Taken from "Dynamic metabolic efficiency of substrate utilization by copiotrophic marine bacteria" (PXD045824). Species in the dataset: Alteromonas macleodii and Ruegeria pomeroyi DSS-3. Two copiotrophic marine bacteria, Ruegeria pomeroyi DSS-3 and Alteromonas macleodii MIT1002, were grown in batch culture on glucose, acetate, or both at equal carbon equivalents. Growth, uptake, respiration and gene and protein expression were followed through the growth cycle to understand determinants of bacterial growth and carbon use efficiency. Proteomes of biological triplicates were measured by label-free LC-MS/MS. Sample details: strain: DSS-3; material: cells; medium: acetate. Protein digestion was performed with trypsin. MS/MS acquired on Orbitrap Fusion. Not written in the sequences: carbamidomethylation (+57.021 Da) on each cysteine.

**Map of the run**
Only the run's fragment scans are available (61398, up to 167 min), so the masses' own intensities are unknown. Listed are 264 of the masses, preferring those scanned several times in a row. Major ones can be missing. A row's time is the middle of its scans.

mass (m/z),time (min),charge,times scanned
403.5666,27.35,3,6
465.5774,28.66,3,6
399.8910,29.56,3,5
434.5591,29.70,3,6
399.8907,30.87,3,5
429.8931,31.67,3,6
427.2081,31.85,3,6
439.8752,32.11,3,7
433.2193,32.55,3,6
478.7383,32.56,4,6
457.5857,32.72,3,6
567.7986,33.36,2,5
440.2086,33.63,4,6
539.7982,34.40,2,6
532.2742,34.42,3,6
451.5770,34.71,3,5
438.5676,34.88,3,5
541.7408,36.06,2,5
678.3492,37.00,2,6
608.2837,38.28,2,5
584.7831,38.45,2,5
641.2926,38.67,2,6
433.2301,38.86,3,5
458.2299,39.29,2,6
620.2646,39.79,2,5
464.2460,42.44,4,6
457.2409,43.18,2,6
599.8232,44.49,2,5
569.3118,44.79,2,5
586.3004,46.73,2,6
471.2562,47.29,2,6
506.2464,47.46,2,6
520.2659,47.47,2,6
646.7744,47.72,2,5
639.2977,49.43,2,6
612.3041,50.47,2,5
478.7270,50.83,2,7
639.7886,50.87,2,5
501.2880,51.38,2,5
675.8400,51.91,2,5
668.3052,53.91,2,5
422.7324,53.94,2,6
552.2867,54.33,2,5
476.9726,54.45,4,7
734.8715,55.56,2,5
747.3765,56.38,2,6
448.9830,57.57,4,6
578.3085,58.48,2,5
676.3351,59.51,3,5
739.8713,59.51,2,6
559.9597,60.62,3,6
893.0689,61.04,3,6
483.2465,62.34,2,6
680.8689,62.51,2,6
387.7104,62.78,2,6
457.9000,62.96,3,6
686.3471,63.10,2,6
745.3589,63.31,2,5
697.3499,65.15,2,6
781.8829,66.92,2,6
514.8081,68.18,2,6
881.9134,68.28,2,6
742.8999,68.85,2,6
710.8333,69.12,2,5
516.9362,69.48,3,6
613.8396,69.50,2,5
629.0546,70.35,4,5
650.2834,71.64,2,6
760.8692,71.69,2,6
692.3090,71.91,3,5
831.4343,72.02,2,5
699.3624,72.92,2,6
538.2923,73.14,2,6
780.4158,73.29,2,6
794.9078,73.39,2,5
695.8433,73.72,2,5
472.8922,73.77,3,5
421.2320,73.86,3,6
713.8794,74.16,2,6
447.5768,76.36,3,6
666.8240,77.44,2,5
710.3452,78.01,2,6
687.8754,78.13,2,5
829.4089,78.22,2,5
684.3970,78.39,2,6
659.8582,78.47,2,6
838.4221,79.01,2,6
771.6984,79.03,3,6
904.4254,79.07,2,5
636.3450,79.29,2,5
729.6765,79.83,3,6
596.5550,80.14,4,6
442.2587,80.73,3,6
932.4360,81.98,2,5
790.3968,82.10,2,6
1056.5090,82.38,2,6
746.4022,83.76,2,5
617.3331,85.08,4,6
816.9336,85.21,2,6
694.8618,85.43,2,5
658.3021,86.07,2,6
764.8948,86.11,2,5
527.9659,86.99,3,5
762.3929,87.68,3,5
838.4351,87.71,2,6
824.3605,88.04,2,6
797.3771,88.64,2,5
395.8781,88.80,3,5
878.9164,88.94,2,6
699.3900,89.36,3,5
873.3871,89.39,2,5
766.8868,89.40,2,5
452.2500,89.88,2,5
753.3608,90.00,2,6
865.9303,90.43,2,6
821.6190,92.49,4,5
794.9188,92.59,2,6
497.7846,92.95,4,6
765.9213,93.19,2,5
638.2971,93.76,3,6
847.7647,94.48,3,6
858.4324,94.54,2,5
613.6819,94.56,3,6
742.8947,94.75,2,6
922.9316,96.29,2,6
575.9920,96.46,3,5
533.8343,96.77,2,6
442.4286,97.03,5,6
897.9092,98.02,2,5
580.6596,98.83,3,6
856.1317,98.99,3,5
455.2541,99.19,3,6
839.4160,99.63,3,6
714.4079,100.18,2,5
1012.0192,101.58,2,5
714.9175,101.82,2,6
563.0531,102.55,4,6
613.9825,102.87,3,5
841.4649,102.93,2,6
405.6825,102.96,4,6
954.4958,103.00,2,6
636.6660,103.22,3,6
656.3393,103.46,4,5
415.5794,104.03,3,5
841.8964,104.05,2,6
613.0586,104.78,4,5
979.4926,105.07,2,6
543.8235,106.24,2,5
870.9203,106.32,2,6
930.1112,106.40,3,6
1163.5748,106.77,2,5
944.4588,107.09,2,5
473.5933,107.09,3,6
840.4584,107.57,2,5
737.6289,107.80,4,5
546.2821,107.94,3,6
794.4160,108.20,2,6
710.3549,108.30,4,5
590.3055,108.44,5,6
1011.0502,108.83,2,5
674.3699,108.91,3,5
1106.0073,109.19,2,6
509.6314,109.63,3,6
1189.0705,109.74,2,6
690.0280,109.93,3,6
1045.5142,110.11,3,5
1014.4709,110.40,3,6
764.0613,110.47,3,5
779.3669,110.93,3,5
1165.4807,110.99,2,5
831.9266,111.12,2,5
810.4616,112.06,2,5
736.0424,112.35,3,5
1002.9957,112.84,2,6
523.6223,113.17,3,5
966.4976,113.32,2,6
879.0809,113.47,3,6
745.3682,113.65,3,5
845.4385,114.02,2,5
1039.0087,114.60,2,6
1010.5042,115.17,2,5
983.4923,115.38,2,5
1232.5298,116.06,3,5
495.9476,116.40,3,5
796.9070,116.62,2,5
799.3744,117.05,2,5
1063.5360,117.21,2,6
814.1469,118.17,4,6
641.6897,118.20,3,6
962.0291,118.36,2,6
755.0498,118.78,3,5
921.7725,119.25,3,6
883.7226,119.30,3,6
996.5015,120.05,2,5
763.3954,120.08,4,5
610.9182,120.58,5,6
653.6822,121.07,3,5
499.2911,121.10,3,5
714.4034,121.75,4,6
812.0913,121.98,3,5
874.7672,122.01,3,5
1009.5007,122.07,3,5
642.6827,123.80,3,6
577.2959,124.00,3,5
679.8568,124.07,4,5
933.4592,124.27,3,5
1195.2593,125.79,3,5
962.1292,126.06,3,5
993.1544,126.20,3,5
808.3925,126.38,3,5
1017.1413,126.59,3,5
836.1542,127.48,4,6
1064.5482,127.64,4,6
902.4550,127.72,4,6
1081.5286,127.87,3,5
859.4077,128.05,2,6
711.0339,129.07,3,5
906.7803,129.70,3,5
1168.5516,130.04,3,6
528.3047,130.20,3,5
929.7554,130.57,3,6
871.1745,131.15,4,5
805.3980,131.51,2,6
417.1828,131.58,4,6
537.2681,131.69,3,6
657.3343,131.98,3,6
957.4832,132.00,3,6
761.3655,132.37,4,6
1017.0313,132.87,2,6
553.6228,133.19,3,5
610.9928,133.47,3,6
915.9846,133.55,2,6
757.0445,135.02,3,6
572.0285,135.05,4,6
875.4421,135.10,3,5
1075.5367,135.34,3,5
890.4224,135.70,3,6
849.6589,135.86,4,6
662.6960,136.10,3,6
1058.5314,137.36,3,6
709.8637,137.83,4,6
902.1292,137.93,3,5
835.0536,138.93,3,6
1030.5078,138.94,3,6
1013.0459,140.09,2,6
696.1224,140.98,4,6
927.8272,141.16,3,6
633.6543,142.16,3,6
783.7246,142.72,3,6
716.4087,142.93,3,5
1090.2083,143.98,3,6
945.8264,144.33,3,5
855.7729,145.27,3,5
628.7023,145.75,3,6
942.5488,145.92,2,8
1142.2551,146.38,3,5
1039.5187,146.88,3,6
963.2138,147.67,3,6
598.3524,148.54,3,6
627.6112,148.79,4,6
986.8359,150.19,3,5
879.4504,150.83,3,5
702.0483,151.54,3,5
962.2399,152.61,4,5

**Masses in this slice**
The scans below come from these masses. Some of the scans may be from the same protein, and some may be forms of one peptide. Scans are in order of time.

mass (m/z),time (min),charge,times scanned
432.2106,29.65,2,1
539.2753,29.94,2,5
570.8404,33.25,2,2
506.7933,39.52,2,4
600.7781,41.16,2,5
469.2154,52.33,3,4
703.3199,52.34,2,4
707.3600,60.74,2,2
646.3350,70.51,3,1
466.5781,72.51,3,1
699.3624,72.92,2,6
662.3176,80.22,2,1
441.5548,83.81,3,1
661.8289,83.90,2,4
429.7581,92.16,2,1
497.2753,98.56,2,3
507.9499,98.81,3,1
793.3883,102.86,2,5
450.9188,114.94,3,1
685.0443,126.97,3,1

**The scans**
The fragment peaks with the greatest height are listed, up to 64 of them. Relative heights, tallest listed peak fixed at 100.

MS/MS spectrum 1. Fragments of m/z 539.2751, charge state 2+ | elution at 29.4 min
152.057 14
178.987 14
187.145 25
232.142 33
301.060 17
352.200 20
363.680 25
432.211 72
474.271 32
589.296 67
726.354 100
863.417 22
Match: TLHHDIEGR
Assignment confidence: near certain, 99%
Alternatives: n/a
Fragment ions:
a2: 187.15
y2: 232.14
b3: 352.20
y6++: 363.68
y7++: 432.21
y4: 474.27
y5: 589.30
y6: 726.35
y7: 863.42

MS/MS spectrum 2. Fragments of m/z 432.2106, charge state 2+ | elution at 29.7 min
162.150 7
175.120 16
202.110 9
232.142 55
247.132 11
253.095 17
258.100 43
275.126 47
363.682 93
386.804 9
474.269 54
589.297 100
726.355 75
Compared with scan 1, the neutral mass is about 214.13 Da lighter. The peaks in common include scan 1's y2, y4, y5, y6 and y6++.
Match: HHDIEGR
Assignment confidence: near certain, 99%
Alternatives: n/a
Fragment ions:
y1: 175.12
y2: 232.14
a2: 247.13
internal-HD: 253.10
b2: 275.13
y6++: 363.68
y4: 474.27
y5: 589.30
y6: 726.36

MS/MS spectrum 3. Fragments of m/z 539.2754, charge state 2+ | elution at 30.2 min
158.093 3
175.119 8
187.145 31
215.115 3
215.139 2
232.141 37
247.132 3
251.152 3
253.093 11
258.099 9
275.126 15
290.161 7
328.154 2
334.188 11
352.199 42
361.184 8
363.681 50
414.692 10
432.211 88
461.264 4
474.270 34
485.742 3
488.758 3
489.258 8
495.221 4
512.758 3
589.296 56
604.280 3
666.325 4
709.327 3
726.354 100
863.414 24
The same precursor as scan 1. Shared peaks include scan 1's b3, y2, y4, y5, y6, y6++, y7 and y7++.
Match: TLHHDIEGR
Assignment confidence: near certain, 99%
Alternatives: n/a
Fragment ions:
y1-NH3: 158.09
y1: 175.12
a2: 187.15
y2-NH3: 215.12
b2: 215.14
y2: 232.14
internal-HH-CO: 247.13
internal-LH: 251.15
internal-HD: 253.09
internal-HH: 275.13
b3-H2O: 334.19
b3: 352.20
y3: 361.18
y6++: 363.68
y7++: 432.21
a4: 461.26
y4: 474.27
y8++: 488.76
b4: 489.26
internal-HDIE: 495.22
y5: 589.30
b5: 604.28
y6-NH3: 709.33
y6: 726.35
y7: 863.41

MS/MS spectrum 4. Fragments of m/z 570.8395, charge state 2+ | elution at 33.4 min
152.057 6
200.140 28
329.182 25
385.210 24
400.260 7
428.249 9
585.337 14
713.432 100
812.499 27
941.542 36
Match: AKEVPEAIRK
Assignment confidence: very likely, 90%
Alternatives: n/a
Fragment ions:
b2: 200.14
b3: 329.18
b4: 428.25
y6: 713.43
y7: 812.50
y8: 941.54

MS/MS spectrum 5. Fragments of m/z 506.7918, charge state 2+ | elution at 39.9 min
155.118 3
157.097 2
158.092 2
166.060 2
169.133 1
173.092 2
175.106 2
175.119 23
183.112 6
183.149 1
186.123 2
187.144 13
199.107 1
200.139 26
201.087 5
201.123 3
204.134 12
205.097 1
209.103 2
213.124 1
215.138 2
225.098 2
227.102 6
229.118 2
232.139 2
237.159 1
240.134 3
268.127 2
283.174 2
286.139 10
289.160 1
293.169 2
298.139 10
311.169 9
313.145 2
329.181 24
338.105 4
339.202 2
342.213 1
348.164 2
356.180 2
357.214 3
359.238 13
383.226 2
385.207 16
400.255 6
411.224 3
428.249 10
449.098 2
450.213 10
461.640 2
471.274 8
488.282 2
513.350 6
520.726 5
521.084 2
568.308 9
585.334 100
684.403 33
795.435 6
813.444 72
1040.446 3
Compared with scan 4, the neutral mass is about 128.10 Da lighter. Shared peaks include that scan's b2, b3 and b4. Moved by the same mass: scan 4's y6 to 585.33 (y5 here), y7 to 684.40 (y6 here), y8 to 813.44 (y7 here).
Match: AKEVPEAIR
Assignment confidence: near certain, 99%
Alternatives: n/a
Fragment ions:
y1-NH3: 158.09
internal-EA-CO: 173.09
y1: 175.12
b2-NH3: 183.11
internal-PE-CO: 199.11
b2: 200.14
internal-EA: 201.09
internal-EV-CO: 201.12
internal-PE: 227.10
internal-EV: 229.12
y5++: 293.17
internal-PEA: 298.14
b3-H2O: 311.17
b3: 329.18
internal-KEV-H2O: 339.20
y3-NH3: 342.21
internal-KEV: 357.21
y3: 359.24
a4: 400.26
b4-NH3: 411.22
b4: 428.25
y8++: 471.27
y4: 488.28
y5-NH3: 568.31
y5: 585.33
y6: 684.40
y7-H2O: 795.44
y7: 813.44

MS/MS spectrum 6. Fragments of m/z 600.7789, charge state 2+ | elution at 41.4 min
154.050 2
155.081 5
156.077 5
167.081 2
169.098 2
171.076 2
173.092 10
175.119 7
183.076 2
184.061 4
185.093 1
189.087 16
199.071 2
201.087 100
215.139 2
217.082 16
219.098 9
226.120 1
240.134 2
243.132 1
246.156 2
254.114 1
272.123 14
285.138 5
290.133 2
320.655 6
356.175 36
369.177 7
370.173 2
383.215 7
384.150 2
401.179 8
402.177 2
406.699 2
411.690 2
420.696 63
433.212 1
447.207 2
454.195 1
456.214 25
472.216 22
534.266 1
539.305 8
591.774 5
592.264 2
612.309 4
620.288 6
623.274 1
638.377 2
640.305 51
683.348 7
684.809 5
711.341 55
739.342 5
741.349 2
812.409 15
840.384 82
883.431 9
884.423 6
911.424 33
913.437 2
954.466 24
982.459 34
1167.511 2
Match: RDEAPAAEAAEA
Assignment confidence: near certain, 99%
Alternatives: n/a
Fragment ions:
internal-AP: 169.10
y2-H2O: 201.09
y2: 219.10
internal-APA: 240.13
y3-H2O: 272.12
y3: 290.13
b6++: 320.66
b7++: 356.18
internal-EAPA: 369.18
b3-NH3: 384.15
b3: 401.18
b8-H2O++: 411.69
b8++: 420.70
b9-H2O++: 447.21
b9++: 456.21
b4: 472.22
parent-H2O++: 591.77
parent-NH3++: 592.26
a6: 612.31
b6-NH3: 623.27
b6: 640.31
a7: 683.35
b7: 711.34
b8: 840.38
a9: 883.43
b9: 911.42
a10: 954.47
b10: 982.46

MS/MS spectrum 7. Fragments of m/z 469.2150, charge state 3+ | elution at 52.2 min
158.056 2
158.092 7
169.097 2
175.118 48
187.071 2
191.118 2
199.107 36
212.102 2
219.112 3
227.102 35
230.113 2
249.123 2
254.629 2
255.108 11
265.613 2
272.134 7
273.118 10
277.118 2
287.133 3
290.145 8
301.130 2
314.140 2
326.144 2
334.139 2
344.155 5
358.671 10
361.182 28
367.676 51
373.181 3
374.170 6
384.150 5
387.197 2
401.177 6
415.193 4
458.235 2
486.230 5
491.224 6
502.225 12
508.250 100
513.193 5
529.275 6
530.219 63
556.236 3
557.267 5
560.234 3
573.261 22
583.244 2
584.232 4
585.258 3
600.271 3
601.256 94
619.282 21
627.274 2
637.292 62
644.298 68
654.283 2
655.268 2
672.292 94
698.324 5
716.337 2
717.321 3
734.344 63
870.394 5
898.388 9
Match: DREEAAPEFADR
Assignment confidence: near certain, 99%
Alternatives: n/a
Fragment ions:
y1-NH3: 158.09
internal-AP: 169.10
y1: 175.12
internal-AD: 187.07
internal-FA-CO: 191.12
internal-PE-CO: 199.11
internal-FA: 219.11
internal-PE: 227.10
internal-EF-CO: 249.12
y4++: 254.63
b2-NH3: 255.11
b4++: 265.61
b2: 272.13
y2-NH3: 273.12
internal-EF: 277.12
y2: 290.15
b5++: 301.13
internal-FAD: 334.14
y3-NH3: 344.16
y6-H2O++: 358.67
y3: 361.18
y6++: 367.68
a3: 373.18
internal-PEF: 374.17
b3-NH3: 384.15
b3: 401.18
internal-REE: 415.19
internal-REEA: 486.23
y4-NH3: 491.22
a4: 502.23
y4: 508.25
b4-NH3: 513.19
b4: 530.22
internal-PEFAD: 560.23
a5: 573.26
b5-H2O: 583.24
b5-NH3: 584.23
b5: 601.26
y5-H2O: 619.28
y5: 637.29
a6: 644.30
b6-H2O: 654.28
b6-NH3: 655.27
b6: 672.29
y6-H2O: 716.34
y6-NH3: 717.32
y6: 734.34
a8: 870.39
b8: 898.39

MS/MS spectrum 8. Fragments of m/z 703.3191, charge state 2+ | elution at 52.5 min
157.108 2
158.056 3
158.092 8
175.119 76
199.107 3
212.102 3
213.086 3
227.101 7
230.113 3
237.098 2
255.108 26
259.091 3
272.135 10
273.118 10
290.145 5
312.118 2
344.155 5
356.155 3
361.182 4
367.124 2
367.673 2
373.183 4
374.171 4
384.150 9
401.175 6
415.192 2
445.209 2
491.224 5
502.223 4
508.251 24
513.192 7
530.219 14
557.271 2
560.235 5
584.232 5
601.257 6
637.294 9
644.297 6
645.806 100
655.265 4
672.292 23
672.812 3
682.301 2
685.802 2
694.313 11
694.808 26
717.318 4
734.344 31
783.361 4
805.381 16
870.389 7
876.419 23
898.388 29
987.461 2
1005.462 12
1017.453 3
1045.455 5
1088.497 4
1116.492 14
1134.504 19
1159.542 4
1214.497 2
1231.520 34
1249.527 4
The same neutral mass as scan 7, at another charge and at about the same time. Recurring here: that scan's b8, y1, y2, y3, y4, y5, y6 and y6++.
Match: DREEAAPEFADR
Assignment confidence: near certain, 99%
Alternatives: n/a
Fragment ions:
y1-H2O: 157.11
y1-NH3: 158.09
y1: 175.12
internal-PE-CO: 199.11
internal-PE: 227.10
b2-NH3: 255.11
internal-EE: 259.09
b2: 272.14
y2-NH3: 273.12
y2: 290.15
y3-NH3: 344.16
y3: 361.18
y6++: 367.67
a3: 373.18
internal-PEF: 374.17
b3-NH3: 384.15
b3: 401.18
internal-REE: 415.19
internal-APEF: 445.21
y4-NH3: 491.22
a4: 502.22
y4: 508.25
b4-NH3: 513.19
b4: 530.22
internal-PEFAD: 560.24
b5-NH3: 584.23
b5: 601.26
y5: 637.29
a6: 644.30
y11++: 645.81
b6-NH3: 655.27
b6: 672.29
parent-H2O++: 694.31
parent-NH3++: 694.81
y6-NH3: 717.32
y6: 734.34
y7: 805.38
a8: 870.39
y8: 876.42
b8: 898.39
y9: 1005.46
b9: 1045.46
a10: 1088.50
b10: 1116.49
y10: 1134.50
b11-NH3: 1214.50
b11: 1231.52

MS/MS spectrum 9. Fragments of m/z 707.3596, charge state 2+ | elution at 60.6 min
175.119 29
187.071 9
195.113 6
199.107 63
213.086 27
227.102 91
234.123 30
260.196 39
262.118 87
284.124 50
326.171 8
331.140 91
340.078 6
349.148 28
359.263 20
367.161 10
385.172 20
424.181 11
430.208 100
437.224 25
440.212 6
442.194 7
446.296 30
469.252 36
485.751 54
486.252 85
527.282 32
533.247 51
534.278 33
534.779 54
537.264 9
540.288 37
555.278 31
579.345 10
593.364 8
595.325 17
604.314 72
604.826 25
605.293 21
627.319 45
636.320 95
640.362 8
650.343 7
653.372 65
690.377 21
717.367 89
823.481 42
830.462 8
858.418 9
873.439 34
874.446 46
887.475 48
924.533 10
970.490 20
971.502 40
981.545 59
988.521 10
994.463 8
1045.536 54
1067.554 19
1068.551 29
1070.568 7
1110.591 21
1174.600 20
Match: AAPEGTGIIAGGPM[Oxidation]R
Assignment confidence: near certain, 99%
Alternatives: n/a
Fragment ions:
y1: 175.12
internal-PEG: 284.12
internal-PEGT: 385.17
internal-PEGTG: 442.19
y5-CH4SO: 469.25
y10-H2O++: 485.75
y10-NH3++: 486.25
y5: 533.25
y6-CH4SO: 540.29
internal-PEGTGI: 555.28
y13-H2O++: 627.32
y13++: 636.32
y7-CH4SO: 653.37
y7: 717.37
y9-CH4SO: 823.48
y8: 830.46
y9: 887.48
y10-NH3: 971.50
y11-CH4SO: 981.55
y10: 988.52
y11: 1045.54
y12-CH4SO: 1110.59
y12: 1174.60

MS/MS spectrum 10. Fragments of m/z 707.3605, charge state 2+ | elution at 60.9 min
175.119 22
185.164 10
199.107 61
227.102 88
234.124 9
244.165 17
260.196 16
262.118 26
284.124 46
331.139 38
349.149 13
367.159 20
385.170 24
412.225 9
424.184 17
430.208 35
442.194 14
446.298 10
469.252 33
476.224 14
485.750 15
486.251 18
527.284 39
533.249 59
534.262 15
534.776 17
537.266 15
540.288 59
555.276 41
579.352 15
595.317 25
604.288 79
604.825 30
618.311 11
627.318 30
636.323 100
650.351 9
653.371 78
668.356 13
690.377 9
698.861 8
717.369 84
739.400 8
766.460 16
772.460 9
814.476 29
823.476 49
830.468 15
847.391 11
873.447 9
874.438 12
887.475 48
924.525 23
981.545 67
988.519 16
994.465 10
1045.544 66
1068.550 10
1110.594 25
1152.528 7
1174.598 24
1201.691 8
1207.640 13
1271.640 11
The same precursor as scan 9 and at about the same time. Recurring here: scan 9's y1, y5, y7, y9, y10, y11 and y13++.
Match: AAPEGTGIIAGGPM[Oxidation]R
Assignment confidence: near certain, 99%
Alternatives: n/a
Fragment ions:
y1: 175.12
internal-PEG: 284.12
internal-PEGT: 385.17
internal-PEGTG: 442.19
y5-CH4SO: 469.25
y4: 476.22
y10-NH3++: 486.25
y5: 533.25
y6-CH4SO: 540.29
internal-PEGTGI: 555.28
y6: 604.29
y13-H2O++: 627.32
y13++: 636.32
y7-CH4SO: 653.37
y7: 717.37
y8-CH4SO: 766.46
y9-CH4SO: 823.48
y9: 887.48
y10-CH4SO: 924.53
y11-CH4SO: 981.55
y10: 988.52
y11: 1045.54
y12-CH4SO: 1110.59
y13-CH4SO: 1207.64
y13: 1271.64

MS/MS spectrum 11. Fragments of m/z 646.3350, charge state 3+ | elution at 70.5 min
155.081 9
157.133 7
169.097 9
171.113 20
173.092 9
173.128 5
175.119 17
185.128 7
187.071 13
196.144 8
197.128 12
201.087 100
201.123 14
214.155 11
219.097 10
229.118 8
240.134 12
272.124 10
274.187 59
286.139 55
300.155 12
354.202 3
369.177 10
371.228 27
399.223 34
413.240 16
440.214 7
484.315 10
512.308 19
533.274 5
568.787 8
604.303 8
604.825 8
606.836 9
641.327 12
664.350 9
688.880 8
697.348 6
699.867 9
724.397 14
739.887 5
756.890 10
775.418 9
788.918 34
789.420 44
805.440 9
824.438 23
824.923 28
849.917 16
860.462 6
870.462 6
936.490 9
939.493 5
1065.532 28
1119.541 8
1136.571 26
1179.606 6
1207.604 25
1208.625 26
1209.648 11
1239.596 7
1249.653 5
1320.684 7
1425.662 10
Compared with scan 6, this peptide measures about 736.44 Da heavier. Shared peaks include scan 6's y2. Moved by the same mass, divided by the ion's charge: scan 6's b6++ to 688.88 (b13++ here), b7++ to 724.40 (b14++ here), b8++ to 788.92 (b15++ here), b9++ to 824.44 (b16++ here).
Match: VADILPKRDEAPAAEAAEA
Assignment confidence: near certain, 99%
Alternatives: n/a
Fragment ions:
b2: 171.11
y2-H2O: 201.09
y2: 219.10
internal-APA: 240.13
y3-H2O: 272.12
b3: 286.14
internal-ADI: 300.16
internal-EAPA: 369.18
a4: 371.23
b4: 399.22
internal-ADIL: 413.24
internal-PAAEA: 440.21
a5: 484.32
b5: 512.31
b13++: 688.88
b14++: 724.40
b15++: 788.92
b15++ isotope: 789.42
b16++: 824.44

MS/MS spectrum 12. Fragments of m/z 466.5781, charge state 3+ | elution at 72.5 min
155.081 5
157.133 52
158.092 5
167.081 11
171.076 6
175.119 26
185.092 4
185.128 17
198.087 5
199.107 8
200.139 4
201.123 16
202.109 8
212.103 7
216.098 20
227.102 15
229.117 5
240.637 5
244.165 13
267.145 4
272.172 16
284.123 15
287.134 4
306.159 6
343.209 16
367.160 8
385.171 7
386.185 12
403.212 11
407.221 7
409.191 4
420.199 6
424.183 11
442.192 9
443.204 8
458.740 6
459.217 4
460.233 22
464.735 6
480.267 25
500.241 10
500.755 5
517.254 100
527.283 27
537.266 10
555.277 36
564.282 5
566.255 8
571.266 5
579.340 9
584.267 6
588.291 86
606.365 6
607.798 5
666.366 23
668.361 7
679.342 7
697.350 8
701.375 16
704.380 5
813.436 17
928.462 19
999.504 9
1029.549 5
Compared with scan 9, this peptide measures about 15.99 Da lighter. Recurring here: that scan's y1. Moved by the same mass: scan 9's y5 to 517.25, y7 to 701.38, y11 to 1029.55.
Match: AAPEGTGIIAGGPMR
Assignment confidence: near certain, 99%
Alternatives: n/a
Fragment ions:
y1-NH3: 158.09
y1: 175.12
internal-GTG-H2O: 198.09
y3++: 202.11
internal-GGP: 212.10
internal-GTG: 216.10
internal-PEG: 284.12
y2: 306.16
internal-PEGT: 385.17
y3-NH3: 386.19
y3: 403.21
internal-PEGTG: 442.19
y4-NH3: 443.20
y4: 460.23
y5: 517.25
internal-PEGTGI: 555.28
b7-H2O: 566.26
y6-NH3: 571.27
b7: 584.27
y6: 588.29
b8-H2O: 679.34
b8: 697.35
y7: 701.38
y11: 1029.55

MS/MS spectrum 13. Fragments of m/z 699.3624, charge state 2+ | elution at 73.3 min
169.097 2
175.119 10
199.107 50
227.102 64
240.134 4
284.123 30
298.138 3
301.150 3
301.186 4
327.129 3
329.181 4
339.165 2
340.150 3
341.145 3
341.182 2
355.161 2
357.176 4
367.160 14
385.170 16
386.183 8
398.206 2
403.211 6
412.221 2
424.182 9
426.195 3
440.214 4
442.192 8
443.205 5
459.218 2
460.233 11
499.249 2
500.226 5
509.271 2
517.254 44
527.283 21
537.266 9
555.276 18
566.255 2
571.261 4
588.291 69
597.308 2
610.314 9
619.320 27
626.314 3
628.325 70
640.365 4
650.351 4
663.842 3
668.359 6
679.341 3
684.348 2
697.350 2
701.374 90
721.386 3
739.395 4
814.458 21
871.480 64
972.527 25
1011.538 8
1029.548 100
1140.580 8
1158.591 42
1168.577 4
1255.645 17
Same neutral mass as scan 12, in a different charge state. The peaks in common include scan 12's b8, y1, y3, y4, y5, y6, y7 and y11.
Match: AAPEGTGIIAGGPMR
Assignment confidence: near certain, 99%
Alternatives: n/a
Fragment ions:
internal-AP: 169.10
y1: 175.12
internal-PE-CO: 199.11
internal-PE: 227.10
b3: 240.13
internal-PEG: 284.12
internal-APE: 298.14
internal-GTGI: 329.18
internal-APEG: 355.16
internal-PEGT: 385.17
y3-NH3: 386.18
a5: 398.21
y3: 403.21
b5: 426.20
internal-PEGTG: 442.19
y4-NH3: 443.21
y4: 460.23
y5-NH3: 500.23
y5: 517.25
internal-PEGTGI: 555.28
b7-H2O: 566.26
y6-NH3: 571.26
y6: 588.29
y13-H2O++: 619.32
y13++: 628.33
y14++: 663.84
b8-H2O: 679.34
y7-NH3: 684.35
b8: 697.35
y7: 701.37
y8: 814.46
y9: 871.48
y10: 972.53
y11-H2O: 1011.54
y11: 1029.55
y12-H2O: 1140.58
y12: 1158.59
y13: 1255.65

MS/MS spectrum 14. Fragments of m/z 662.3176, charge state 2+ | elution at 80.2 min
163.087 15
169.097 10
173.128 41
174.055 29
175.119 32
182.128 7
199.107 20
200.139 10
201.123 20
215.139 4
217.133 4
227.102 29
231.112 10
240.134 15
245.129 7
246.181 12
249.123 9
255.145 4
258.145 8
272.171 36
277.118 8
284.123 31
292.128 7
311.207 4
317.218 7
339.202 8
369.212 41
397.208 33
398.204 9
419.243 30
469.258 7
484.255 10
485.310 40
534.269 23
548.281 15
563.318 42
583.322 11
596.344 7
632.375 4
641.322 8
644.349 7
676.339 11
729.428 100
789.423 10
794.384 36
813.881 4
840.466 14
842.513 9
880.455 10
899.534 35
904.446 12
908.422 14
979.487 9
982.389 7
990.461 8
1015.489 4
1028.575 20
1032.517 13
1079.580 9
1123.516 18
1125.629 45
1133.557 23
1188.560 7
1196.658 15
Match: SLGSANPYN[Deamidated]MIR
Assignment confidence: near certain, 99%
Alternatives: n/a
Fragment ions:
a2: 173.13
y1: 175.12
b2: 201.12
b3-H2O: 240.13
b3: 258.15
b5-H2O: 398.20
y3: 419.24
y4: 534.27
y6: 794.38
y7: 908.42
y10: 1123.52

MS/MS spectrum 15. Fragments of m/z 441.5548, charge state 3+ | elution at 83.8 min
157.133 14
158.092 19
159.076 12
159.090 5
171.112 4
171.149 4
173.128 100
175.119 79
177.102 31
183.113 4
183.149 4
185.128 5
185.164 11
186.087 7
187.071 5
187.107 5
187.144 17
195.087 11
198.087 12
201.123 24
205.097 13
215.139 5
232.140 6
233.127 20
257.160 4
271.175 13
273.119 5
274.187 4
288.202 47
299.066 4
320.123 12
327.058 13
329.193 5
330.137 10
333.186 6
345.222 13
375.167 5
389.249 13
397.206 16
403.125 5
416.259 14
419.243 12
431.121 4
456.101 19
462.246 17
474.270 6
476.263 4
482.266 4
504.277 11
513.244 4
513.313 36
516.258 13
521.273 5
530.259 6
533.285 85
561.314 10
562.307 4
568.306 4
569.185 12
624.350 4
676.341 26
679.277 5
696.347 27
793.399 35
Against scan 14, the neutral mass is about 0.98 Da lighter. Recurring here: that scan's b2, y1 and y3. Moved by the same mass: scan 14's y4 to 533.29, y6 to 793.40.
Match: SLGSANPYNMIR
Assignment confidence: near certain, 99%
Alternatives: n/a
Fragment ions:
y1-NH3: 158.09
internal-SA: 159.08
internal-LG: 171.11
a2: 173.13
y1: 175.12
b2-H2O: 183.11
internal-AN: 186.09
b2: 201.12
y2-NH3: 271.18
internal-SAN: 273.12
y2: 288.20
internal-NPY: 375.17
y6++: 397.21
y3: 419.24
y4-NH3: 516.26
b6: 530.26
y4: 533.29
y5: 696.35
y6: 793.40

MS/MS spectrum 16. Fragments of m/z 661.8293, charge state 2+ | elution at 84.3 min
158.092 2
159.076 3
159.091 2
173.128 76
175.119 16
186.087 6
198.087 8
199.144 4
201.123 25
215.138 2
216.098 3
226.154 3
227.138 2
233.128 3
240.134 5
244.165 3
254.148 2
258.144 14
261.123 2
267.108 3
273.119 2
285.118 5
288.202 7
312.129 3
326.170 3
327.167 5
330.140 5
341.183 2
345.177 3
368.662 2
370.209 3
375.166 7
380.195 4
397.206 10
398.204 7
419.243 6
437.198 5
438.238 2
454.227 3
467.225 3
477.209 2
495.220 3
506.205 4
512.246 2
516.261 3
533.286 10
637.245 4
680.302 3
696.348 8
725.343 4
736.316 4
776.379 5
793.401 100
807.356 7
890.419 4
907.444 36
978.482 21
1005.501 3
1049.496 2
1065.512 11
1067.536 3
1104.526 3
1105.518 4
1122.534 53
Same neutral mass as scan 15, at another charge and at about the same time. Recurring here: that scan's b2, y1, y2, y3, y4, y5, y6 and y6++.
Match: SLGSANPYNMIR
Assignment confidence: near certain, 99%
Alternatives: n/a
Fragment ions:
y1-NH3: 158.09
internal-SA: 159.08
a2: 173.13
y1: 175.12
internal-AN: 186.09
internal-GSA-H2O: 198.09
b2: 201.12
internal-GSA: 216.10
internal-PY-CO: 233.13
b3-H2O: 240.13
b3: 258.14
internal-PY: 261.12
internal-SAN: 273.12
y2: 288.20
b4-H2O: 327.17
internal-GSAN: 330.14
b4: 345.18
internal-NPY: 375.17
y6++: 397.21
b5-H2O: 398.20
y3: 419.24
y7++: 454.23
internal-PYNM: 506.21
b6-H2O: 512.25
y4-NH3: 516.26
y4: 533.29
y5: 696.35
y6-NH3: 776.38
y6: 793.40
y7-NH3: 890.42
y7: 907.44
y8: 978.48
y9: 1065.51
y10-H2O: 1104.53
y10: 1122.53

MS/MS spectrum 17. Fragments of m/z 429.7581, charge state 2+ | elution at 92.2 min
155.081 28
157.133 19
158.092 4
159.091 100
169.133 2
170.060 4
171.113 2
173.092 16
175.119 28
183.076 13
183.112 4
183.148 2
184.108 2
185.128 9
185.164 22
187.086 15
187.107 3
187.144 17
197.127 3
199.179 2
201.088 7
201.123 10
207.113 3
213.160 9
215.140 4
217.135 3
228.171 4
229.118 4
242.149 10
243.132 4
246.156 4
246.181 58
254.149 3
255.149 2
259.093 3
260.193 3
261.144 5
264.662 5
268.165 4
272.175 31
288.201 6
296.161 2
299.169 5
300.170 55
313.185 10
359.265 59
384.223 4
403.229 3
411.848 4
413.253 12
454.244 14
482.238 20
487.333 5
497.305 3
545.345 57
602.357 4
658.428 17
Match: EALWLVK
Assignment confidence: likely, 70%
Alternatives: none of these (long shot, 30%)
Fragment ions:
internal-AL-CO: 157.13
immonium W: 159.09
a2: 173.09
b2-H2O: 183.08
internal-AL: 185.13
internal-LV-CO: 185.16
b2: 201.09
internal-LV: 213.16
y2-H2O: 228.17
y2: 246.18
y4-NH3++: 264.66
internal-LW-CO: 272.18
b3-H2O: 296.16
internal-LW: 300.17
y3: 359.27
internal-LWL: 413.25
b4-H2O: 482.24
y4: 545.35
y5: 658.43

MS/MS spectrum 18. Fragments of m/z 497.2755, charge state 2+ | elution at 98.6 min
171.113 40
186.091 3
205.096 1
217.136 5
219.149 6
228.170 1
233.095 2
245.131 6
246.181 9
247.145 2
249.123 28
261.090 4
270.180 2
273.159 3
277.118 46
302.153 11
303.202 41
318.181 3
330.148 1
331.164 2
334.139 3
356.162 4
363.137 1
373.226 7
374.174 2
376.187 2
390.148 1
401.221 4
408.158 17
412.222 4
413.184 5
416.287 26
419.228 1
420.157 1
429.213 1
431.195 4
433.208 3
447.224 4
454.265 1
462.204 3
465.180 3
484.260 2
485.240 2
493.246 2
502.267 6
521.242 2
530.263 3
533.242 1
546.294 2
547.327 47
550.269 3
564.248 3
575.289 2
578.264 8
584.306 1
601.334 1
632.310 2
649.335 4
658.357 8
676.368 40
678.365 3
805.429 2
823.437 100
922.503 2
Match: AVFEMLGVK
Assignment confidence: near certain, 99%
Alternatives: n/a
Fragment ions:
b2: 171.11
internal-ML-CO: 217.14
internal-VF-CO: 219.15
y2-H2O: 228.17
internal-EM-CO: 233.10
internal-ML: 245.13
y2: 246.18
internal-VF: 247.15
internal-FE-CO: 249.12
internal-EM: 261.09
internal-LGV: 270.18
internal-FE: 277.12
internal-MLG: 302.15
y3: 303.20
b3: 318.18
internal-EML-H2O: 356.16
internal-EML: 374.17
internal-VFE: 376.19
internal-FEM-H2O: 390.15
internal-MLGV: 401.22
internal-FEM: 408.16
y7++: 412.22
y4: 416.29
a4: 419.23
b4-H2O: 429.21
internal-EMLG: 431.20
b4: 447.22
internal-FEML: 521.24
y5: 547.33
a5: 550.27
b5: 578.26
y6-H2O: 658.36
y6: 676.37
y7-H2O: 805.43
y7: 823.44
y8: 922.50

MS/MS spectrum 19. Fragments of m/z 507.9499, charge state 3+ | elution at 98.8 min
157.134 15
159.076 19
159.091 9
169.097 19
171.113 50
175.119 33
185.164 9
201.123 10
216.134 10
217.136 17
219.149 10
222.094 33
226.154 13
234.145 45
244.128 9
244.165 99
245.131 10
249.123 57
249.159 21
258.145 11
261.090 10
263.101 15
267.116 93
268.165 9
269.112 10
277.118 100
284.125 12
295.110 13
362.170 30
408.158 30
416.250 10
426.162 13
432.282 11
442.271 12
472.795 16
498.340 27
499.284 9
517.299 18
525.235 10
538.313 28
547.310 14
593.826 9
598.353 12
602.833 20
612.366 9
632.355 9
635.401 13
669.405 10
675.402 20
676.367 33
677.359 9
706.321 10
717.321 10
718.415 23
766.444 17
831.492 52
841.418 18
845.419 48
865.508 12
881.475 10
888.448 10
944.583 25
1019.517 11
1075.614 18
Compared with scan 18, the neutral mass is about 528.29 Da heavier. Recurring here: that scan's b2. Moved by the same mass, divided by the ion's charge: scan 18's y3 to 831.49 (y8 here), y4 to 944.58 (y9 here), y5 to 1075.61 (y10 here), y7++ to 676.37 (y12++ here).
Match: AVFEMLGVKDVVSK
Assignment confidence: near certain, 99%
Alternatives: n/a
Fragment ions:
b2: 171.11
y2-H2O: 216.13
y2: 234.15
internal-FEM: 408.16
y8++: 416.25
y4: 432.28
y9++: 472.80
y10++: 538.31
y5: 547.31
y11-H2O++: 593.83
y11++: 602.83
y6: 675.40
y12++: 676.37
y8: 831.49
y9: 944.58
y10: 1075.61
Probable second peptide in the scan: TGVLDPAVMHPLLR, charge 3, m/z 506.95; its peaks: b2 159.08, y1 175.12, b3 258.15, y4 498.34, y5 635.40, y6 766.44, y7 865.51

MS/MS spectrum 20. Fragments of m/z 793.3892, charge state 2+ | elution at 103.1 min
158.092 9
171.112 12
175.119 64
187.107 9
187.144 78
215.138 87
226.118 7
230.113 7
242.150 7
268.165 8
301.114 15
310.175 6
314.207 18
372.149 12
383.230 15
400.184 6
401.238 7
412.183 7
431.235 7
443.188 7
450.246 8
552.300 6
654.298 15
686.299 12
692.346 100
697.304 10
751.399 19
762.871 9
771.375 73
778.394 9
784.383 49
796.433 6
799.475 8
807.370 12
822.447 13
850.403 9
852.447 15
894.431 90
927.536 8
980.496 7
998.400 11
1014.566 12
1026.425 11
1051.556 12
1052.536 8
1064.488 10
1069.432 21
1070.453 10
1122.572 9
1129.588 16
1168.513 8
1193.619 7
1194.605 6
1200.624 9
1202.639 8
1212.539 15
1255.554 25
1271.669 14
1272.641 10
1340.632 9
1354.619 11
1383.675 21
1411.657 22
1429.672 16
Match: unassigned

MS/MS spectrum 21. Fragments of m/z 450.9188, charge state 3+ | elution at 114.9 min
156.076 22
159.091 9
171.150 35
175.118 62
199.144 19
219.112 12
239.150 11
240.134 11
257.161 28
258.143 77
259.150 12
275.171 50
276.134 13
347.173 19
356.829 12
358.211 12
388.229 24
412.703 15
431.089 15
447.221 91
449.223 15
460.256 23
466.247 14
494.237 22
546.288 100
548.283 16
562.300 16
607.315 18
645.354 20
Match: FGFAALVVVGDQK
Assignment confidence: near certain, 99%
Alternatives: n/a
Fragment ions:
internal-VV-CO: 171.15
internal-VV: 199.14
internal-FA: 219.11
y2-H2O: 257.16
y2-NH3: 258.14
y2: 275.17
internal-GFA: 276.13
internal-GFAA: 347.17
y4: 447.22
a5: 466.25
b5: 494.24
y5: 546.29
b6: 607.32
y6: 645.35

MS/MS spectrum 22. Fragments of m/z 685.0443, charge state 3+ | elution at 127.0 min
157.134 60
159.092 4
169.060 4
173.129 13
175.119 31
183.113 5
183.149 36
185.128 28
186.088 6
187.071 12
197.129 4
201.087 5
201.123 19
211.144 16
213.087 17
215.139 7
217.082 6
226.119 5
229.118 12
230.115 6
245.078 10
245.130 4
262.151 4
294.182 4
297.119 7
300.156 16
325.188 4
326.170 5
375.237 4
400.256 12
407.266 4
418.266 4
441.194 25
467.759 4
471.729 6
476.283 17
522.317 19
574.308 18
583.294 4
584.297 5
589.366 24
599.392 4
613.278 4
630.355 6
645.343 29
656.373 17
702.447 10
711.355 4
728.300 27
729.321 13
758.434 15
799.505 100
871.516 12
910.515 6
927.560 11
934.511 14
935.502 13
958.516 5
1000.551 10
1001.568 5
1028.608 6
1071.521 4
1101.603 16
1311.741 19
Match: ALPDLDTADLTQPILTLSR
Assignment confidence: near certain, 99%
Alternatives: n/a
Fragment ions:
a2: 157.13
y1: 175.12
b2: 185.13
y2: 262.15
internal-LPD: 326.17
y3: 375.24
y7++: 400.26
y4: 476.28
y5: 589.37
y6: 702.45
y7: 799.51
y8: 927.56
y9: 1028.61
Probable second peptide in the scan: ALDEQGEPLTELLAYVHR, charge 3, m/z 685.36; its peaks: b3 300.16, y4 574.31, y5 645.34, y6 758.43, y7 871.52, y8 1000.55, y9 1101.60, y11 1311.74

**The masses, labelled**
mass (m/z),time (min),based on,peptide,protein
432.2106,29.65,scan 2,HHDIEGR,rpsE
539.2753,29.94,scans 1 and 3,TLHHDIEGR,rpsE
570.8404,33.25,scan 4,AKEVPEAIRK,rpsE
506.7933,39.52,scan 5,AKEVPEAIR,rpsE
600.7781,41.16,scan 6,RDEAPAAEAAEA,rpsE
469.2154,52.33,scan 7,DREEAAPEFADR,rpsE
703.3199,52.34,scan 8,DREEAAPEFADR,rpsE
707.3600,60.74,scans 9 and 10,AAPEGTGIIAGGPM[Oxidation]R,rpsE
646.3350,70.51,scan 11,VADILPKRDEAPAAEAAEA,rpsE
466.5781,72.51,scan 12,AAPEGTGIIAGGPMR,rpsE
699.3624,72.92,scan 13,AAPEGTGIIAGGPMR,rpsE
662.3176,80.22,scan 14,SLGSANPYN[Deamidated]MIR,rpsE
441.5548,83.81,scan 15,SLGSANPYNMIR,rpsE
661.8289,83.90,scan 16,SLGSANPYNMIR,rpsE
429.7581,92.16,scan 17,EALWLVK (uncertain),"SPO1436, if the peptide is right"
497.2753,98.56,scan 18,AVFEMLGVK,rpsE
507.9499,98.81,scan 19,AVFEMLGVKDVVSK,rpsE
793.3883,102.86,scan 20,unlabelled,-
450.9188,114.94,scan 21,FGFAALVVVGDQK,rpsE
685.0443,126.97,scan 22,ALPDLDTADLTQPILTLSR,SPO1436

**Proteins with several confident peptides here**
- Scans 1, 2, 3, 4, 5, 6, 7, 8, 9, 10, 11, 12, 13, 14, 15, 16, 18, 19 and 21: 12 peptides of Small ribosomal subunit protein uS5 (rpsE, Q5LW41). These scans cover residues 13-24, 41-53, 63-72, 91-99, 109-149 and 172-190 of its 190 residues.